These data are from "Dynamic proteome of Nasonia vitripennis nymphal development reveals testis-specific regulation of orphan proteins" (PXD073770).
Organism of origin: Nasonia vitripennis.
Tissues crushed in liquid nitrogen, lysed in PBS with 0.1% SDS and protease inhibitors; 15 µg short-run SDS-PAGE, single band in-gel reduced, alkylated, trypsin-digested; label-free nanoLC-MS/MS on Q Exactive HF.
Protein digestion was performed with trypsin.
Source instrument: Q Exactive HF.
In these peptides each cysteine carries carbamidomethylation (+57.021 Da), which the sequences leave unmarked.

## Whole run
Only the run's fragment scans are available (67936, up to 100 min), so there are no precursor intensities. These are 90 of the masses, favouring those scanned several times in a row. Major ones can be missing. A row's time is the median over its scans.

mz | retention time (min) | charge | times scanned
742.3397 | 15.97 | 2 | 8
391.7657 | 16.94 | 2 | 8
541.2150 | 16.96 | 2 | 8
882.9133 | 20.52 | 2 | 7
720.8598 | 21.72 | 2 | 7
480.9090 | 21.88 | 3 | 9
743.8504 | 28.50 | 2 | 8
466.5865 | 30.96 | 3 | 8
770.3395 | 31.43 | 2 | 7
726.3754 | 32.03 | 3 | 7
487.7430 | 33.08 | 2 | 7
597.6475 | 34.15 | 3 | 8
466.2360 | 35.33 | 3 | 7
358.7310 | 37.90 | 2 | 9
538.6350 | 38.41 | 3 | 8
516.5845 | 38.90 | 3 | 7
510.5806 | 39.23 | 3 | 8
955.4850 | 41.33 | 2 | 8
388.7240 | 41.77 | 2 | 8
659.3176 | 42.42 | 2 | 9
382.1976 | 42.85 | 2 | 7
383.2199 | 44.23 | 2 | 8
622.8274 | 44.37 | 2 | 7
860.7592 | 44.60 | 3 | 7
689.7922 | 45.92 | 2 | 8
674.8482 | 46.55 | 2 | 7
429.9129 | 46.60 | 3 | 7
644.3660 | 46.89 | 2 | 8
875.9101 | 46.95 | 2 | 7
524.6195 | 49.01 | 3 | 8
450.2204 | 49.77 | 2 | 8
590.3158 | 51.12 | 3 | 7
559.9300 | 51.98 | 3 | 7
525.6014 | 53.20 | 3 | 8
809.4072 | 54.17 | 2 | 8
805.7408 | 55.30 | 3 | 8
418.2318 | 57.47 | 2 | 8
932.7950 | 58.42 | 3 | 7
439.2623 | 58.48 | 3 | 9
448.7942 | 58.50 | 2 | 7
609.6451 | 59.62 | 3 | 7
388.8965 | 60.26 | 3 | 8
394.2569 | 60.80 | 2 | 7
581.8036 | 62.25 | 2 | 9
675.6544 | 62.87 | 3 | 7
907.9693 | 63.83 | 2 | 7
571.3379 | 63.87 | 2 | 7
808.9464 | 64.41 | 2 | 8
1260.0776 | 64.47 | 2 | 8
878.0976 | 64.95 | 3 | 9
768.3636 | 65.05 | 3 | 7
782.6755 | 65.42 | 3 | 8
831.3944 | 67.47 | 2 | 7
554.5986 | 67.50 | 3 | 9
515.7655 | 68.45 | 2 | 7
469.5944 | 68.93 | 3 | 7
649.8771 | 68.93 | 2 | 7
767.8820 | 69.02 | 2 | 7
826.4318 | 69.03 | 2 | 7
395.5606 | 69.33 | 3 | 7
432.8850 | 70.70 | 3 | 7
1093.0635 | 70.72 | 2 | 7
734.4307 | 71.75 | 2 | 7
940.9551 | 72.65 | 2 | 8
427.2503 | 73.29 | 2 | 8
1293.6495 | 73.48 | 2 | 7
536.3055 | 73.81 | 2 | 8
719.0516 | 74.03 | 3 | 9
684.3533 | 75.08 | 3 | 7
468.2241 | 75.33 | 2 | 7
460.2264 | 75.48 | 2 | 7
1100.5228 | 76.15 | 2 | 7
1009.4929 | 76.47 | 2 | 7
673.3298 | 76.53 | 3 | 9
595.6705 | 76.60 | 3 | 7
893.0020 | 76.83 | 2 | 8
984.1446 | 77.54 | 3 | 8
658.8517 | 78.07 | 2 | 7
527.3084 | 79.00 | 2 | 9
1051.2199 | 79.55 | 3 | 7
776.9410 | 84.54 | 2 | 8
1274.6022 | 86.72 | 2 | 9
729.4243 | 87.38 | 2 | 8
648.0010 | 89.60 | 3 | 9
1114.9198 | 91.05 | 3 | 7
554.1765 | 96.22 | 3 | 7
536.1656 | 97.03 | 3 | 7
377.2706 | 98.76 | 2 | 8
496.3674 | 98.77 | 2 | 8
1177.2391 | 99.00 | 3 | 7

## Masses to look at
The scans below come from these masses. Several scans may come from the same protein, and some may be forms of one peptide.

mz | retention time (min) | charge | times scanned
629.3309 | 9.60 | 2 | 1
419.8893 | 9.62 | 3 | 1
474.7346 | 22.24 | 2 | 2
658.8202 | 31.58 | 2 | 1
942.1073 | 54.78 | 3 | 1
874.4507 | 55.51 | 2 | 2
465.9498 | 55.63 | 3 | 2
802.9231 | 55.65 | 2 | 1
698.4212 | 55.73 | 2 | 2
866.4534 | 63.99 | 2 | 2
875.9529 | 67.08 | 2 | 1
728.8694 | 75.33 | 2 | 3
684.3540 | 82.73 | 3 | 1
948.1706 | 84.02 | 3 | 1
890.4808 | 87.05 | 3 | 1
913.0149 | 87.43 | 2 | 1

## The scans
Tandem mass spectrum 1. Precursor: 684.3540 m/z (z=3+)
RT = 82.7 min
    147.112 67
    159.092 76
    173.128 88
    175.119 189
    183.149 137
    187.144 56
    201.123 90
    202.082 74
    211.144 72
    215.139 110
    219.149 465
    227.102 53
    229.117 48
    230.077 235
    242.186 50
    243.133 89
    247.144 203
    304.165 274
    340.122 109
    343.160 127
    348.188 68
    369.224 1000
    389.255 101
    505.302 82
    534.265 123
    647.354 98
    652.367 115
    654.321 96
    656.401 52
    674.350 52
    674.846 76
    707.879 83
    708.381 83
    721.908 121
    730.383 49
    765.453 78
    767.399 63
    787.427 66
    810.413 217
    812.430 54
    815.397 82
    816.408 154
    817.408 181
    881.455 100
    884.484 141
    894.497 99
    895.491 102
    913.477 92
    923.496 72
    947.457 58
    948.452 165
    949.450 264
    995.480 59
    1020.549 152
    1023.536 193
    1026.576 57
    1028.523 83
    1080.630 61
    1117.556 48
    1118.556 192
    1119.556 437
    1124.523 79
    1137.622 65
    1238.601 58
Fragment assignments: nothing assigned
Leading candidate: none found

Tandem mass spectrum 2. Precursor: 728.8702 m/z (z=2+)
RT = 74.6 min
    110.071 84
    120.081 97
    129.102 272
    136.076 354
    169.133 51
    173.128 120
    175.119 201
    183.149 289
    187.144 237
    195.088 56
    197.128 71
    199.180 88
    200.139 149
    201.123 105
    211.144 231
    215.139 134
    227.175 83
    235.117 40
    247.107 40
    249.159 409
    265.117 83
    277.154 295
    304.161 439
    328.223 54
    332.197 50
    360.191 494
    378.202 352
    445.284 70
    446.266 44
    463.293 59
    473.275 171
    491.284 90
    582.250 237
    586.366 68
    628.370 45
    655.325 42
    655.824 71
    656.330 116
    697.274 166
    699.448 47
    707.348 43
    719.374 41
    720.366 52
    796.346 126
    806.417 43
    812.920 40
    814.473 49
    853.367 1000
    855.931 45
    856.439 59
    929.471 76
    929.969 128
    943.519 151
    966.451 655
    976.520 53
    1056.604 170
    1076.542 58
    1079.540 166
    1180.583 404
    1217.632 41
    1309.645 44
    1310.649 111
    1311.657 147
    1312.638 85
Fragment assignments: 175.119 [y_1 +R]; 304.161 [y_2 +E]; 582.250 [y_4 +YD]; 697.274 [y_5 +D]; 796.346 [y_6 +V]; 853.367 [y_7 +G]; 966.451 [y_8 +L]; 1079.540 [y_9 +I]; 1180.583 [y_10 +T]; 277.154 [b_2 +IY]; 378.202 [b_3 +T]; 491.284 [b_4 +I]; 360.191 [b_3-H2O]; 473.275 [b_4-H2O]; 249.159 [a_2]; 463.293 [a_4]; 187.144 [int(TI-CO)]; 197.128 [int(TI-H2O)]; 199.180 [int(IL-CO)]; 215.139 [int(TI)]; 227.175 [int(IL)]; 247.107 [int(YT-H2O)]; 265.117 [int(YT)]; 328.223 [int(TIL)]; 136.076 [imm. Y]
Leading candidate: IYTILGVDYDER
Confidence in the match: 0.99

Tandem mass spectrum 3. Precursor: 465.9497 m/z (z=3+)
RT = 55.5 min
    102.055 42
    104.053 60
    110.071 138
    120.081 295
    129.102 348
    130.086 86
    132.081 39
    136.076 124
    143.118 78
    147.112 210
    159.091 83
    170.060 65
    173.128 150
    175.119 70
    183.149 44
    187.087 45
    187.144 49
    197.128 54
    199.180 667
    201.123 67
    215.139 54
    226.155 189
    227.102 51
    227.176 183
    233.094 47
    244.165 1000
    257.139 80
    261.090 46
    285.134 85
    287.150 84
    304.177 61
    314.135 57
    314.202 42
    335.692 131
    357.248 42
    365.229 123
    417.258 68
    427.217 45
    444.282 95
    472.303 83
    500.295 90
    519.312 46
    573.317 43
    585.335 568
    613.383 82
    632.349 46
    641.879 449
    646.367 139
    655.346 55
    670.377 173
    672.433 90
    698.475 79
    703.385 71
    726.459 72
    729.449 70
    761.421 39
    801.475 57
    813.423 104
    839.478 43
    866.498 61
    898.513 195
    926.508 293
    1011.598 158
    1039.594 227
Fragment assignments: 147.112 [y_1 +K]; 244.165 [y_2 +P]; 357.248 [y_3 +L]; 444.282 [y_4 +S]; 670.377 [y_6 +PE]; 335.692 [y_6^2]; 866.498 [y_8 +PV]; 585.335 [y_10^2 +FR]; 641.879 [y_11^2 +L]; 227.176 [b_2 +IL]; 314.202 [b_5^2 +FRP]; 726.459 [b_6 +V]; 1039.594 [b_9 +PES]; 129.102 [y_1-H2O]; 130.086 [y_1-NH3]; 226.155 [y_2-H2O]; 199.180 [a_2]; 698.475 [a_6]; 1011.598 [a_9]; 173.128 [int(SL-CO)]; 197.128 [int(PV)]; 201.123 [int(SL)]; 227.102 [int(PE)]; 304.177 [int(FR)]; 314.135 [int(PES)]; 417.258 [int(LFR)]; 427.217 [int(PESL)]; 500.295 [int(FRPV)]; 102.055 [imm. E]; 120.081 [imm. F]
Leading candidate: ILFRPVPESLPK
Confidence in the match: 0.99

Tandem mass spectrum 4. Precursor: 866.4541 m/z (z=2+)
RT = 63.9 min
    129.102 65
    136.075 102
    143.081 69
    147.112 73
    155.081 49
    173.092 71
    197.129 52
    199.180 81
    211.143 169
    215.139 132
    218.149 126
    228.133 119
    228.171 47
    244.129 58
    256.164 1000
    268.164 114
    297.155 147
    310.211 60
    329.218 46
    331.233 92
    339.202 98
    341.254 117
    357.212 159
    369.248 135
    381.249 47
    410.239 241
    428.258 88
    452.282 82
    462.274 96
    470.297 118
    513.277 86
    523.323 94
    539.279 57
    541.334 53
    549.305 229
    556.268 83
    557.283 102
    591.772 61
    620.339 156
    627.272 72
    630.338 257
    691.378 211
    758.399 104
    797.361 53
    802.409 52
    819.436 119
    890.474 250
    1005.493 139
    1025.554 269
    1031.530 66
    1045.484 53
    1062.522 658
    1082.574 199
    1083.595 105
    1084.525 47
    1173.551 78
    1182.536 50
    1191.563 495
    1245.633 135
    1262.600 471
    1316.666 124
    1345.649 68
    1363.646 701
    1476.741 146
Fragment assignments: 147.112 [y_1 +K]; 218.149 [y_2 +A]; 331.233 [y_3 +L]; 462.274 [y_4 +M]; 549.305 [y_5 +S]; 620.339 [y_6 +A]; 691.378 [y_7 +A]; 819.436 [y_8 +Q]; 890.474 [y_9 +A]; 1005.493 [y_10 +D]; 1062.522 [y_11 +G]; 1191.563 [y_12 +E]; 1262.600 [y_13 +A]; 1363.646 [y_14 +T]; 1476.741 [y_15 +I]; 143.081 [b_2 +AA]; 256.164 [b_3 +I]; 369.248 [b_4 +I]; 470.297 [b_5 +T]; 541.334 [b_6 +A]; 129.102 [y_1-H2O]; 802.409 [y_8-NH3]; 1173.551 [y_12-H2O]; 1345.649 [y_14-H2O]; 452.282 [b_5-H2O]; 523.323 [b_6-H2O]; 228.171 [a_3]; 341.254 [a_4]; 155.081 [int(TA-H2O)]; 173.092 [int(TA)]; 197.129 [int(IT-H2O)]; 215.139 [int(IT)]
Leading candidate: AAIITAEGDAQAASMLAK
Confidence in the match: 0.99
Further peaks fit a co-eluting peptide: VQAEQPNDSNVVAYGPGLQPQMVR, charge 3, m/z 866.43; its peaks: 228.133 [b_2]; 556.268 [b_5]; 630.338 [y_5]; 758.399 [y_6]; 1025.554 [y_9]; 1082.574 [y_10]; 1182.536 [b_11]; 1245.633 [y_11]; 1316.666 [y_12]

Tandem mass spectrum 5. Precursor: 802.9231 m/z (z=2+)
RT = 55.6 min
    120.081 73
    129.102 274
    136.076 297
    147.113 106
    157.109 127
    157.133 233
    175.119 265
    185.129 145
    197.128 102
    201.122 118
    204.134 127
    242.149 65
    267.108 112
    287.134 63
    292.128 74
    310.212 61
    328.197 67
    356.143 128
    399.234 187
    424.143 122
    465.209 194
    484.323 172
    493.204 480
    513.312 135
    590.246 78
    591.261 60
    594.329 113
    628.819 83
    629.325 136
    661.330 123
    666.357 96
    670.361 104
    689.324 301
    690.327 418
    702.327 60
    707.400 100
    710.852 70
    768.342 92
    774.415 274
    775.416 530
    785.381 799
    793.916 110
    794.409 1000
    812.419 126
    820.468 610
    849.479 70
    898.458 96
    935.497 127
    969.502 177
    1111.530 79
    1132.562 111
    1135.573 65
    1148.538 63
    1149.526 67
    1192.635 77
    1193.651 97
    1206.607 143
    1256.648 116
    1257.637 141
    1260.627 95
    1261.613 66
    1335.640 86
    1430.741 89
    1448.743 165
Fragment assignments: 175.119 [y_1 +R]; 820.468 [y_7]; 935.497 [y_8 +D]; 1135.573 [y_10 +AE]; 1206.607 [y_11 +A]; 1335.640 [y_12 +E]; 1448.743 [y_13 +I]; 399.234 [b_3 +RIE]; 670.361 [b_6 +AAE]; 785.381 [b_7 +D]; 898.458 [b_8 +I]; 969.502 [b_9 +A]; 1132.562 [b_10 +Y]; 1260.627 [b_11 +Q]; 1430.741 [b_13 +LG]; 157.109 [y_1-H2O]; 328.197 [y_3-NH3]; 768.342 [b_7-NH3]; 793.916 [prec-H2O^2]; 794.409 [prec-NH3^2]; 157.133 [int(IA-CO)]; 185.129 [int(IA)]; 242.149 [int(QL)]; 292.128 [int(YQ)]; 136.076 [imm. Y]
Leading candidate: RIEAAEDIAYQLGR
Confidence in the match: 0.99

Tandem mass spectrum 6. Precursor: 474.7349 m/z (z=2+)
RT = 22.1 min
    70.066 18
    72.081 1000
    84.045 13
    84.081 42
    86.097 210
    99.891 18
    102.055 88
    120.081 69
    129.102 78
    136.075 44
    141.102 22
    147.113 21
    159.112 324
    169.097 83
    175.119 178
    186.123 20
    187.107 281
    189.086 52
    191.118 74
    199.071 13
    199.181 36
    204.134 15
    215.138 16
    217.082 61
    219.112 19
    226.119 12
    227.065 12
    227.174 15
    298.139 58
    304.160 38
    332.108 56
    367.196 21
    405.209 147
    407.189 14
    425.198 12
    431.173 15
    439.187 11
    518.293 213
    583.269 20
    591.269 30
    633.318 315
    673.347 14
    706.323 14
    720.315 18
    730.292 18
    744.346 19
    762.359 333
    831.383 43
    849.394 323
Fragment assignments: 175.119 [y_1 +R]; 304.160 [y_2 +E]; 405.209 [y_3 +T]; 518.293 [y_4 +L]; 633.318 [y_5 +D]; 762.359 [y_6 +E]; 849.394 [y_7 +S]; 425.198 [y_7^2]; 187.107 [b_2 +VS]; 431.173 [b_4 +ED]; 744.346 [y_6-H2O]; 831.383 [y_7-H2O]; 169.097 [b_2-H2O]; 298.139 [b_3-H2O]; 159.112 [a_2]; 189.086 [int(SE-CO)]; 199.071 [int(SE-H2O)]; 215.138 [int(LT)]; 217.082 [int(SE)]; 332.108 [int(SED)]; 72.081 [imm. V]; 84.045 [imm. E-H2O]; 86.097 [imm. L/I]; 102.055 [imm. E]
Leading candidate: VSEDLTER
Confidence in the match: 0.99

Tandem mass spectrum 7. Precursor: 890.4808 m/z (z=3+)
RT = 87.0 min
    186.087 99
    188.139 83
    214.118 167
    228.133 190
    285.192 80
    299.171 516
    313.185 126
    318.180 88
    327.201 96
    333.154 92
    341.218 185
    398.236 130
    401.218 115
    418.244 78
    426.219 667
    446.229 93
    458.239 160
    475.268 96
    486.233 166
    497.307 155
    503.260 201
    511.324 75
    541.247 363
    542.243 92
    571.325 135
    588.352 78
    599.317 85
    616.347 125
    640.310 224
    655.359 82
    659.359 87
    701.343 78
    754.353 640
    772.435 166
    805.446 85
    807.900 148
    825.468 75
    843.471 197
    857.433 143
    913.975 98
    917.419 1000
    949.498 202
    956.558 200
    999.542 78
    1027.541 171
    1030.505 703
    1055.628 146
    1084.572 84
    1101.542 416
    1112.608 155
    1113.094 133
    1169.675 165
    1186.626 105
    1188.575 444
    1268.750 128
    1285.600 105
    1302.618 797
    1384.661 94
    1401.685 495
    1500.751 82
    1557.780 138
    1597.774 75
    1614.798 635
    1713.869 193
Fragment assignments: 426.219 [y_4]; 541.247 [y_5 +D]; 640.310 [y_6 +V]; 754.353 [y_7 +N]; 917.419 [y_8 +Y]; 1030.505 [y_9 +L]; 1101.542 [y_10 +A]; 1188.575 [y_11 +S]; 1302.618 [y_12 +N]; 1401.685 [y_13 +V]; 701.343 [y_13^2]; 1500.751 [y_14 +V]; 1557.780 [y_15 +G]; 1614.798 [y_16 +G]; 807.900 [y_16^2]; 1713.869 [y_17 +V]; 857.433 [y_17^2]; 913.975 [y_18^2 +L]; 949.498 [y_19^2 +A]; 1027.541 [y_21^2 +GV]; 1112.608 [y_23^2 +GL]; 299.171 [b_3 +IGQ]; 503.260 [b_5 +FG]; 616.347 [b_6 +L]; 772.435 [b_8 +GV]; 843.471 [b_9 +A]; 956.558 [b_10 +L]; 1055.628 [b_11 +V]; 1169.675 [b_13 +GG]; 1268.750 [b_14 +V]; 1285.600 [y_12-NH3]; 1384.661 [y_13-NH3]; 1597.774 [y_16-NH3]; 486.233 [b_5-NH3]; 599.317 [b_6-NH3]; 655.359 [b_7-H2O]; 825.468 [b_9-H2O]; 475.268 [a_5]; 588.352 [a_6]; 186.087 [int(GQ)]; 214.118 [int(VN)]; 228.133 [int(GLG)]; 313.185 [int(VVN)]; 318.180 [int(FGL)]; 327.201 [int(GLGV)]; 333.154 [int(GQF)]; 341.218 [int(LGVA)]
Leading candidate: IGQFGLGVALVGGVVNSALYNVDGGHR
Confidence in the match: 0.99

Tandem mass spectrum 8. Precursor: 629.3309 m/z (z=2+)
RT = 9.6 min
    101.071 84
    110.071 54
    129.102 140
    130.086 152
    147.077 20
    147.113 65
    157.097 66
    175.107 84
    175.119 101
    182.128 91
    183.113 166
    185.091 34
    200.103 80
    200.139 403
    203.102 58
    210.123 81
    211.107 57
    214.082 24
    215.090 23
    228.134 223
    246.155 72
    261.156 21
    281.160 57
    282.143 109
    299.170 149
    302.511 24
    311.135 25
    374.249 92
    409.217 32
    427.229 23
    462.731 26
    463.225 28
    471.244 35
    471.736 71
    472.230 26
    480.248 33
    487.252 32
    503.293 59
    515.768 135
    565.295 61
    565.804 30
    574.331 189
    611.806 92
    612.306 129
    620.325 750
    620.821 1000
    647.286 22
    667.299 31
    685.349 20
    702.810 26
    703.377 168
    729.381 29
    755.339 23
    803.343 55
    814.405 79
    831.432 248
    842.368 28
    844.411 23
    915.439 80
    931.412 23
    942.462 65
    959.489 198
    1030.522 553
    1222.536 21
Fragment assignments: 175.119 [y_1 +R]; 246.155 [y_2 +A]; 374.249 [y_3 +K]; 503.293 [y_4 +E]; 574.331 [y_5 +A]; 703.377 [y_6 +E]; 831.432 [y_7 +Q]; 959.489 [y_8 +Q]; 480.248 [y_8^2]; 1030.522 [y_9 +A]; 515.768 [y_9^2]; 565.295 [y_10^2 +V]; 228.134 [b_2 +QV]; 299.170 [b_3 +A]; 427.229 [b_4 +Q]; 814.405 [y_7-NH3]; 942.462 [y_8-NH3]; 471.244 [y_8-H2O^2]; 471.736 [y_8-NH3^2]; 210.123 [b_2-H2O]; 211.107 [b_2-NH3]; 281.160 [b_3-H2O]; 282.143 [b_3-NH3]; 409.217 [b_4-H2O]; 667.299 [b_6-NH3]; 101.071 [a_1]; 200.139 [a_2]; 620.325 [prec-H2O^2]; 620.821 [prec-NH3^2]; 200.103 [int(AQ)]
Leading candidate: QVAQQEAEKAR
Confidence in the match: 0.99

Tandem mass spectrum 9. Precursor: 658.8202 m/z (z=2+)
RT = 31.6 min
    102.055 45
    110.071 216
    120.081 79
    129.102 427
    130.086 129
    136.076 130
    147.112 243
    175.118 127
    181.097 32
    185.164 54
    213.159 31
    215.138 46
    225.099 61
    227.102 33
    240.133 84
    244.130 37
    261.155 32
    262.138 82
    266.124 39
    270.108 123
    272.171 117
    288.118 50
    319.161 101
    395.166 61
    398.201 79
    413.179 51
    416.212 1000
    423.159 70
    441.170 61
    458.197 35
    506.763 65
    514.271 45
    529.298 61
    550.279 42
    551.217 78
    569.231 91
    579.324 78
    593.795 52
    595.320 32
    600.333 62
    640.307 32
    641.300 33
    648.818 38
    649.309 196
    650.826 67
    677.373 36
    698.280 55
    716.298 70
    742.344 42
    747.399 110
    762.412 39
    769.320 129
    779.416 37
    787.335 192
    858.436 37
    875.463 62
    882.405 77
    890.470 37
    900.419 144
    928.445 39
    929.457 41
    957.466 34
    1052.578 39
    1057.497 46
Fragment assignments: nothing assigned
Leading candidate: none found

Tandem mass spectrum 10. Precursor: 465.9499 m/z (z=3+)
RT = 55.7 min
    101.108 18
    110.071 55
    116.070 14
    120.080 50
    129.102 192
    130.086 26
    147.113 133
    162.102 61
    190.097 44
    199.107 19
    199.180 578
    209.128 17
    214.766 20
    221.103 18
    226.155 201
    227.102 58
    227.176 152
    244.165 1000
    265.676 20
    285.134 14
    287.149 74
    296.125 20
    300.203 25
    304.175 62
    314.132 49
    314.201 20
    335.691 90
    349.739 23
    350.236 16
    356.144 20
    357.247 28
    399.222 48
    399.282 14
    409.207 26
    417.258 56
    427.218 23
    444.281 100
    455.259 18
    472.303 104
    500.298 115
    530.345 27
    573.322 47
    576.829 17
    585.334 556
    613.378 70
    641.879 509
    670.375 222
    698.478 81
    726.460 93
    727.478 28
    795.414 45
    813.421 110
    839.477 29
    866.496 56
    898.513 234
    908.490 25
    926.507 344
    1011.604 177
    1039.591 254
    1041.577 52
Same precursor as scan 3 and at about the same time. The peaks in common include that scan's y_2, y_3, y_4, y_6, y_6^2, y_8, y_10^2 and y_11^2.
Fragment assignments: 147.113 [y_1 +K]; 244.165 [y_2 +P]; 357.247 [y_3 +L]; 444.281 [y_4 +S]; 573.322 [y_5 +E]; 670.375 [y_6 +P]; 335.691 [y_6^2]; 866.496 [y_8 +PV]; 585.334 [y_10^2 +FR]; 641.879 [y_11^2 +L]; 227.176 [b_2 +IL]; 530.345 [b_4 +FR]; 265.676 [b_4^2]; 314.201 [b_5^2 +P]; 726.460 [b_6 +V]; 1039.591 [b_9 +PES]; 129.102 [y_1-H2O]; 130.086 [y_1-NH3]; 226.155 [y_2-H2O]; 199.180 [a_2]; 199.107 [int(PE-CO)]; 227.102 [int(PE)]; 296.125 [int(PES-H2O)]; 304.175 [int(FR)]; 314.132 [int(PES)]; 417.258 [int(LFR)]; 427.218 [int(PESL)]; 500.298 [int(FRPV)]; 101.108 [imm. K]; 120.080 [imm. F]
Leading candidate: ILFRPVPESLPK
Confidence in the match: 0.99

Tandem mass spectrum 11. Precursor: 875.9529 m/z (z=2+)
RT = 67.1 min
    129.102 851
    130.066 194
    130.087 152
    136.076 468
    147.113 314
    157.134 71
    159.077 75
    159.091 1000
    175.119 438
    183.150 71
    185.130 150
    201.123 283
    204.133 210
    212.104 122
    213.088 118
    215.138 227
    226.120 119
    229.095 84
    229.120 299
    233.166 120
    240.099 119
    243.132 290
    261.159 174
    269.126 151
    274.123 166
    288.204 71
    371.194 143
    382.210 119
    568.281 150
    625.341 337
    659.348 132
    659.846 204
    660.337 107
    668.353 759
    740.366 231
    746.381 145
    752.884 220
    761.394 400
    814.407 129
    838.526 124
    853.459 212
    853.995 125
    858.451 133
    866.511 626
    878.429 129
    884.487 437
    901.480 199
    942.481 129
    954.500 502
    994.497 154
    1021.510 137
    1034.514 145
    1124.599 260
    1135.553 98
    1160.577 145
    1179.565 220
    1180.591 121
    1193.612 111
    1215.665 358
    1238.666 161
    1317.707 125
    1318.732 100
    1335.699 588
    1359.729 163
Fragment assignments: nothing assigned
Leading candidate: no reliable match

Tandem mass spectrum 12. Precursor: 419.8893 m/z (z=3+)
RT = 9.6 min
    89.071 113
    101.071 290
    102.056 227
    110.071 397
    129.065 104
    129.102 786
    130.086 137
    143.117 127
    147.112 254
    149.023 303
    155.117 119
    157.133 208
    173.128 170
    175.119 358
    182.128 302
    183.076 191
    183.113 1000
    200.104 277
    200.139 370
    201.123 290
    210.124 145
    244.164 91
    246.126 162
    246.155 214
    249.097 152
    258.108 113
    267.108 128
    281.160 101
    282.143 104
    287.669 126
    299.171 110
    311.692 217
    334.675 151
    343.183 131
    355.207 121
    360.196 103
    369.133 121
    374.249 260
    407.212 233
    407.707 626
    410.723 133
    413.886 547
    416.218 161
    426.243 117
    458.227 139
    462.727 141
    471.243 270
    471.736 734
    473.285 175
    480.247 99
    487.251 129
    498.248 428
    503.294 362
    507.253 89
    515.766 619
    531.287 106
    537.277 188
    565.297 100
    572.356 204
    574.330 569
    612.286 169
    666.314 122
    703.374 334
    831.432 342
Same neutral mass as scan 8, in a different charge state and at about the same time. Shared peaks include that scan's y_3, y_4, y_5, y_6, y_7, y_8^2, y_9^2 and y_10^2.
Fragment assignments: 175.119 [y_1 +R]; 246.155 [y_2 +A]; 374.249 [y_3 +K]; 503.294 [y_4 +E]; 574.330 [y_5 +A]; 287.669 [y_5^2]; 703.374 [y_6 +E]; 831.432 [y_7 +Q]; 416.218 [y_7^2]; 480.247 [y_8^2 +Q]; 515.766 [y_9^2 +A]; 565.297 [y_10^2 +V]; 299.171 [b_3 +QVA]; 343.183 [y_6-H2O^2]; 407.212 [y_7-H2O^2]; 407.707 [y_7-NH3^2]; 471.243 [y_8-H2O^2]; 471.736 [y_8-NH3^2]; 507.253 [y_9-NH3^2]; 210.124 [b_2-H2O]; 281.160 [b_3-H2O]; 282.143 [b_3-NH3]; 537.277 [b_5-H2O]; 666.314 [b_6-H2O]; 498.248 [b_9-NH3^2]; 101.071 [a_1]; 200.139 [a_2]; 413.886 [prec-H2O^3]; 200.104 [int(AQ)]; 258.108 [int(QE)]; 458.227 [int(EAEK)]; 102.056 [imm. E]
Leading candidate: QVAQQEAEKAR
Confidence in the match: 0.99

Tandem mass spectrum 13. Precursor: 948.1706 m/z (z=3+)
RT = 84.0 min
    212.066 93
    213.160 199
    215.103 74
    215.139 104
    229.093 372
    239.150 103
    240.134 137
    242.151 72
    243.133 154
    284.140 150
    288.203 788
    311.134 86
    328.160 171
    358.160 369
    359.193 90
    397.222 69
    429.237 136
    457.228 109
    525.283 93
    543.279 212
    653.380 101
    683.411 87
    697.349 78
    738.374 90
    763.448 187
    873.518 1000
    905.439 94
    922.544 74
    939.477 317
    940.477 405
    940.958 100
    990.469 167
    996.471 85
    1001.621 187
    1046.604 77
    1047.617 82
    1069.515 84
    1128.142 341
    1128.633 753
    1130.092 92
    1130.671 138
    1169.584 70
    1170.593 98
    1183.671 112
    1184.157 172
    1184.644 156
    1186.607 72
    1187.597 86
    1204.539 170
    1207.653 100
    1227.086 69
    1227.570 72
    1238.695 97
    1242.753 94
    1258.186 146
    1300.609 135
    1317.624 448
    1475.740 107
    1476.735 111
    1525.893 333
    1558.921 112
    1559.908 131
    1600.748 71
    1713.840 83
Fragment assignments: 288.203 [y_2 +IR]; 873.518 [y_7]; 1001.621 [y_8 +K]; 1242.753 [y_10 +IQ]; 1525.893 [y_12 +PW]; 763.448 [y_12^2]; 1207.653 [y_20^2]; 1258.186 [y_21^2 +T]; 229.093 [b_2 +NN]; 328.160 [b_3 +V]; 1204.539 [b_11]; 1317.624 [b_12 +I]; 1600.748 [b_14 +PW]; 1713.840 [b_15 +I]; 212.066 [b_2-NH3]; 311.134 [b_3-NH3]; 397.222 [int(IPW)]; 525.283 [int(PWIQ)]; 653.380 [int(PWIQK)]
Leading candidate: NNVTGEGTHFFIPWIQKPIIFDIR
Confidence in the match: 0.90

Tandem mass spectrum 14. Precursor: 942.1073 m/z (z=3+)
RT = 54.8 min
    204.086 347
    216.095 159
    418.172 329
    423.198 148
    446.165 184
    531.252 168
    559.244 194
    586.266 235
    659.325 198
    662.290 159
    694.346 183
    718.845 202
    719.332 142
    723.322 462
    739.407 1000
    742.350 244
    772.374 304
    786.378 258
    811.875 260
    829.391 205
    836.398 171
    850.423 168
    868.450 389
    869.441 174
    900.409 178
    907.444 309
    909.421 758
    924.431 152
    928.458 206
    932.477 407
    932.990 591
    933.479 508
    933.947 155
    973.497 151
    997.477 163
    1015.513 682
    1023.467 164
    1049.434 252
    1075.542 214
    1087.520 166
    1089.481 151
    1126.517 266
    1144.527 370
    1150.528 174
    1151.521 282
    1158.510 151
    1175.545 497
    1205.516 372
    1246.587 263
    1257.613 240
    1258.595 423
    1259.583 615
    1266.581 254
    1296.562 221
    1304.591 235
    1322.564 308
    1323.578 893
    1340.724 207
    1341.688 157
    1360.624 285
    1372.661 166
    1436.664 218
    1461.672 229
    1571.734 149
Fragment assignments: nothing assigned
Leading candidate: unassigned

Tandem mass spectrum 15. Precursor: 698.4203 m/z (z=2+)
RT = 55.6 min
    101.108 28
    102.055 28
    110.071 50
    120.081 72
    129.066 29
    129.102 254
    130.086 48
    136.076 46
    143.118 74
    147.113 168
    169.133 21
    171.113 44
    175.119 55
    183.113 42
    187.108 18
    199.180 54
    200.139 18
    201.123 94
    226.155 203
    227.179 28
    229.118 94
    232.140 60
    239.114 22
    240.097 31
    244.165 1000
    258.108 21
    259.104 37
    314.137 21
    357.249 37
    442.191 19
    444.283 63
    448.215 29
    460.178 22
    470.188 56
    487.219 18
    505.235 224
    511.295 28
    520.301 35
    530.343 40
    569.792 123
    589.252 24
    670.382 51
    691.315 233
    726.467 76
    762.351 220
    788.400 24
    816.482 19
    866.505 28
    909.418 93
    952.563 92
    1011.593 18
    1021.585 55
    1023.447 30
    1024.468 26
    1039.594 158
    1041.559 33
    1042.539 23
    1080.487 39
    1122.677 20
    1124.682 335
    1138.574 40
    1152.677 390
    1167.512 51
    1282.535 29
Same neutral mass as scan 3, at another charge and at about the same time. Shared peaks include that scan's b_6, b_9, y_1, y_2, y_3, y_4, y_6 and y_8.
Fragment assignments: 147.113 [y_1 +K]; 244.165 [y_2 +P]; 357.249 [y_3 +L]; 444.283 [y_4 +S]; 670.382 [y_6 +PE]; 866.505 [y_8 +PV]; 227.179 [b_2 +IL]; 530.343 [b_4 +FR]; 726.467 [b_6 +PV]; 952.563 [b_8 +PE]; 1039.594 [b_9 +S]; 520.301 [b_9^2]; 1152.677 [b_10 +L]; 129.102 [y_1-H2O]; 130.086 [y_1-NH3]; 226.155 [y_2-H2O]; 1021.585 [b_9-H2O]; 511.295 [b_9-H2O^2]; 199.180 [a_2]; 1011.593 [a_9]; 1124.682 [a_10]; 183.113 [int(SL-H2O)]; 201.123 [int(SL)]; 314.137 [int(PES)]; 101.108 [imm. K]; 102.055 [imm. E]; 120.081 [imm. F]
Leading candidate: ILFRPVPESLPK
Confidence in the match: 0.99
Further peaks fit a co-eluting peptide: LDSGNFAWGSEGR, charge 2, m/z 698.32; its peaks: 175.119 [y_1]; 229.118 [b_2]; 232.140 [y_2]; 448.215 [y_4]; 505.235 [y_5]; 691.315 [y_6]; 762.351 [y_7]; 909.418 [y_8]; 1080.487 [y_10]; 1167.512 [y_11]

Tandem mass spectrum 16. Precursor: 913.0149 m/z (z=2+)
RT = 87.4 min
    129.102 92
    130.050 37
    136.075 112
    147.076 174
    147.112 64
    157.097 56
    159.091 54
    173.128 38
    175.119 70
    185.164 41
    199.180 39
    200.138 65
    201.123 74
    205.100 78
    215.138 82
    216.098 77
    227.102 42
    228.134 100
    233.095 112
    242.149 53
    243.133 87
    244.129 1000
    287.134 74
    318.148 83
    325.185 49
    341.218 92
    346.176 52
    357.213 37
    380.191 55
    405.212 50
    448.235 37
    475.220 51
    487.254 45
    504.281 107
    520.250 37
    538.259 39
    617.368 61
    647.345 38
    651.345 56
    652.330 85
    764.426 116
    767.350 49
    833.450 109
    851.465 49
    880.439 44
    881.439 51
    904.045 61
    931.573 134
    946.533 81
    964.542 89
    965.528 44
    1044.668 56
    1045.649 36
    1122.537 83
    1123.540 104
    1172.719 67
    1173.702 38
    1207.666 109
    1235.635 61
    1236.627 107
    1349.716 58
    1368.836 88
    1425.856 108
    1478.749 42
Fragment assignments: 147.076 [y_1 +Q]; 244.129 [y_2 +P]; 357.213 [y_3 +L]; 1207.666 [y_12]; 228.134 [b_2 +QV]; 341.218 [b_3 +I]; 504.281 [b_4 +Y]; 617.368 [b_5 +L]; 130.050 [y_1-NH3]; 227.102 [y_2-NH3]; 487.254 [b_4-NH3]; 851.465 [b_8-NH3]; 200.138 [a_2]; 287.134 [int(QGT)]; 380.191 [int(PPGQ)]; 538.259 [int(PPGQGT)]; 136.075 [imm. Y]
Leading candidate: QVIYLPPGQGTLLSLPQ with an M+1 precursor
Confidence in the match: 0.80
Other contenders: something unlisted (0.20)

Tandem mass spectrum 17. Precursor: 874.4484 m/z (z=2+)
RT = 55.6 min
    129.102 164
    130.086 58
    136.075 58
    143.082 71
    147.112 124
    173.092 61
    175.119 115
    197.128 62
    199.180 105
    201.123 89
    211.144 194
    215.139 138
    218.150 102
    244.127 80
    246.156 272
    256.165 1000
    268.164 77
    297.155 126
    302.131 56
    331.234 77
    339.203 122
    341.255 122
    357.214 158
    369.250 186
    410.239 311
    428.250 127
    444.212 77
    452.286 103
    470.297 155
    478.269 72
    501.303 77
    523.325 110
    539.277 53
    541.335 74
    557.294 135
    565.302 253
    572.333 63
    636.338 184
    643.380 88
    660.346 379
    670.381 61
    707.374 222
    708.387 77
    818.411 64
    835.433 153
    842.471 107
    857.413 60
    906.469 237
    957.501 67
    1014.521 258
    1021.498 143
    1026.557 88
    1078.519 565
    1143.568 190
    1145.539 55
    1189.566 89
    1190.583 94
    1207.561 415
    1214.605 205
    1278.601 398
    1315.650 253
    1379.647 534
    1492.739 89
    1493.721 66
Compared with scan 4, the neutral mass is about 15.99 Da heavier. Shared peaks include scan 4's b_2, b_3, b_4, b_5, b_6, y_1, y_2 and y_3. Moved by the same mass: scan 4's y_4 to 478.269, y_5 to 565.302, y_6 to 636.338, y_7 to 707.374, y_8 to 835.433.
Fragment assignments: 147.112 [y_1 +K]; 218.150 [y_2 +A]; 331.234 [y_3 +L]; 478.269 [y_4 +M[Oxidation]]; 565.302 [y_5 +S]; 636.338 [y_6 +A]; 707.374 [y_7 +A]; 835.433 [y_8 +Q]; 906.469 [y_9 +A]; 1021.498 [y_10 +D]; 1078.519 [y_11 +G]; 1207.561 [y_12 +E]; 1278.601 [y_13 +A]; 1379.647 [y_14 +T]; 1492.739 [y_15 +I]; 143.082 [b_2 +AA]; 256.165 [b_3 +I]; 369.250 [b_4 +I]; 470.297 [b_5 +T]; 541.335 [b_6 +A]; 670.381 [b_7 +E]; 129.102 [y_1-H2O]; 130.086 [y_1-NH3]; 201.123 [y_2-NH3]; 501.303 [y_5-CH4SO]; 643.380 [y_7-CH4SO]; 818.411 [y_8-NH3]; 842.471 [y_9-CH4SO]; 957.501 [y_10-CH4SO]; 1014.521 [y_11-CH4SO]; 1143.568 [y_12-CH4SO]; 1214.605 [y_13-CH4SO]; 1315.650 [y_14-CH4SO]; 452.286 [b_5-H2O]; 523.325 [b_6-H2O]; 341.255 [a_4]; 173.092 [int(TA)]; 197.128 [int(IT-H2O)]; 215.139 [int(IT)]
Leading candidate: AAIITAEGDAQAASM[Oxidation]LAK
Confidence in the match: 0.99

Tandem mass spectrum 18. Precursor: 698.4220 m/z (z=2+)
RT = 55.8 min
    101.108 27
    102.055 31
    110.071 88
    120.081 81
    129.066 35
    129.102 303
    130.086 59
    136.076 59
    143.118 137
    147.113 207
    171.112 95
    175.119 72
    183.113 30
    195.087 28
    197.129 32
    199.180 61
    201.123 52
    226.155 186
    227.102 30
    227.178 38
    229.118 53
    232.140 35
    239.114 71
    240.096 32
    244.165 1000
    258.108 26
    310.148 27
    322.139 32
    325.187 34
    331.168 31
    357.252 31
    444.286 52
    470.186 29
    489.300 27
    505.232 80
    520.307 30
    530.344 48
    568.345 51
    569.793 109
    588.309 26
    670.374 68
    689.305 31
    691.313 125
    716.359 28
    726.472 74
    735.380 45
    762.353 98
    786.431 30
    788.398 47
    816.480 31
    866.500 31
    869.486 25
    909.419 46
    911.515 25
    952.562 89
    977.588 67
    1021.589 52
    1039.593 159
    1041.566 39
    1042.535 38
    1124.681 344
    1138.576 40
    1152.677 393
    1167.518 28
Same neutral mass as scan 10, at another charge and at about the same time. Recurring here: scan 10's b_6, b_9, y_1, y_2, y_3, y_4, y_6 and y_8.
Fragment assignments: 147.113 [y_1 +K]; 244.165 [y_2 +P]; 357.252 [y_3 +L]; 444.286 [y_4 +S]; 670.374 [y_6 +PE]; 866.500 [y_8 +PV]; 227.178 [b_2 +IL]; 530.344 [b_4 +FR]; 726.472 [b_6 +PV]; 952.562 [b_8 +PE]; 1039.593 [b_9 +S]; 520.307 [b_9^2]; 1152.677 [b_10 +L]; 129.102 [y_1-H2O]; 130.086 [y_1-NH3]; 226.155 [y_2-H2O]; 1021.589 [b_9-H2O]; 199.180 [a_2]; 1124.681 [a_10]; 183.113 [int(SL-H2O)]; 197.129 [int(PV)]; 201.123 [int(SL)]; 227.102 [int(PE)]; 101.108 [imm. K]; 102.055 [imm. E]; 120.081 [imm. F]
Leading candidate: ILFRPVPESLPK
Confidence in the match: 0.99
Further peaks fit a co-eluting peptide: LDSGNFAWGSEGR, charge 2, m/z 698.32; its peaks: 175.119 [y_1]; 229.118 [b_2]; 232.140 [y_2]; 691.313 [y_6]; 762.353 [y_7]; 909.419 [y_8]; 1167.518 [y_11]

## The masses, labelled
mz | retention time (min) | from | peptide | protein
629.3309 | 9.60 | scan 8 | QVAQQEAEKAR | Prohibitin (A0A7M7QX96)
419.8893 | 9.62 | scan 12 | QVAQQEAEKAR | Prohibitin (A0A7M7QX96)
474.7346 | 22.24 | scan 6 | VSEDLTER | Prohibitin (A0A7M7QX96)
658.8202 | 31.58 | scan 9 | unlabelled | -
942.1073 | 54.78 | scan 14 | unlabelled | -
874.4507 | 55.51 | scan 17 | AAIITAEGDAQAASM[Oxidation]LAK | Prohibitin (A0A7M7QX96)
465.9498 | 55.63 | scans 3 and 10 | ILFRPVPESLPK | Prohibitin (A0A7M7QX96)
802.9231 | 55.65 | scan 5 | RIEAAEDIAYQLGR | Prohibitin (A0A7M7QX96)
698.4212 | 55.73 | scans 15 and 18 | ILFRPVPESLPK | Prohibitin (A0A7M7QX96)
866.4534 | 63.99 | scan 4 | AAIITAEGDAQAASMLAK | Prohibitin (A0A7M7QX96)
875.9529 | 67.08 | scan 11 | unlabelled | -
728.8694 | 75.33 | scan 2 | IYTILGVDYDER | Prohibitin (A0A7M7QX96)
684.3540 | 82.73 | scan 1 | unlabelled | -
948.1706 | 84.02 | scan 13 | NNVTGEGTHFFIPWIQKPIIFDIR | Prohibitin (A0A7M7QX96)
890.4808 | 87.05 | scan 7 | IGQFGLGVALVGGVVNSALYNVDGGHR | Prohibitin (A0A7M7QX96)
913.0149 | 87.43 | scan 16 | QVIYLPPGQGTLLSLPQ with an M+1 precursor (uncertain) | Prohibitin (A0A7M7QX96), if the peptide is right

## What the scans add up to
- Scans 2, 3, 4, 5, 6, 7, 8, 10, 12, 13, 15, 17 and 18: 8 peptides of Prohibitin (100114121, A0A7M7QX96). These scans cover residues 9-35, 47-70, 94-117, 150-157, 187-197, 209-226 and 240-253 of its 272 residues. Scan 16 may belong here too.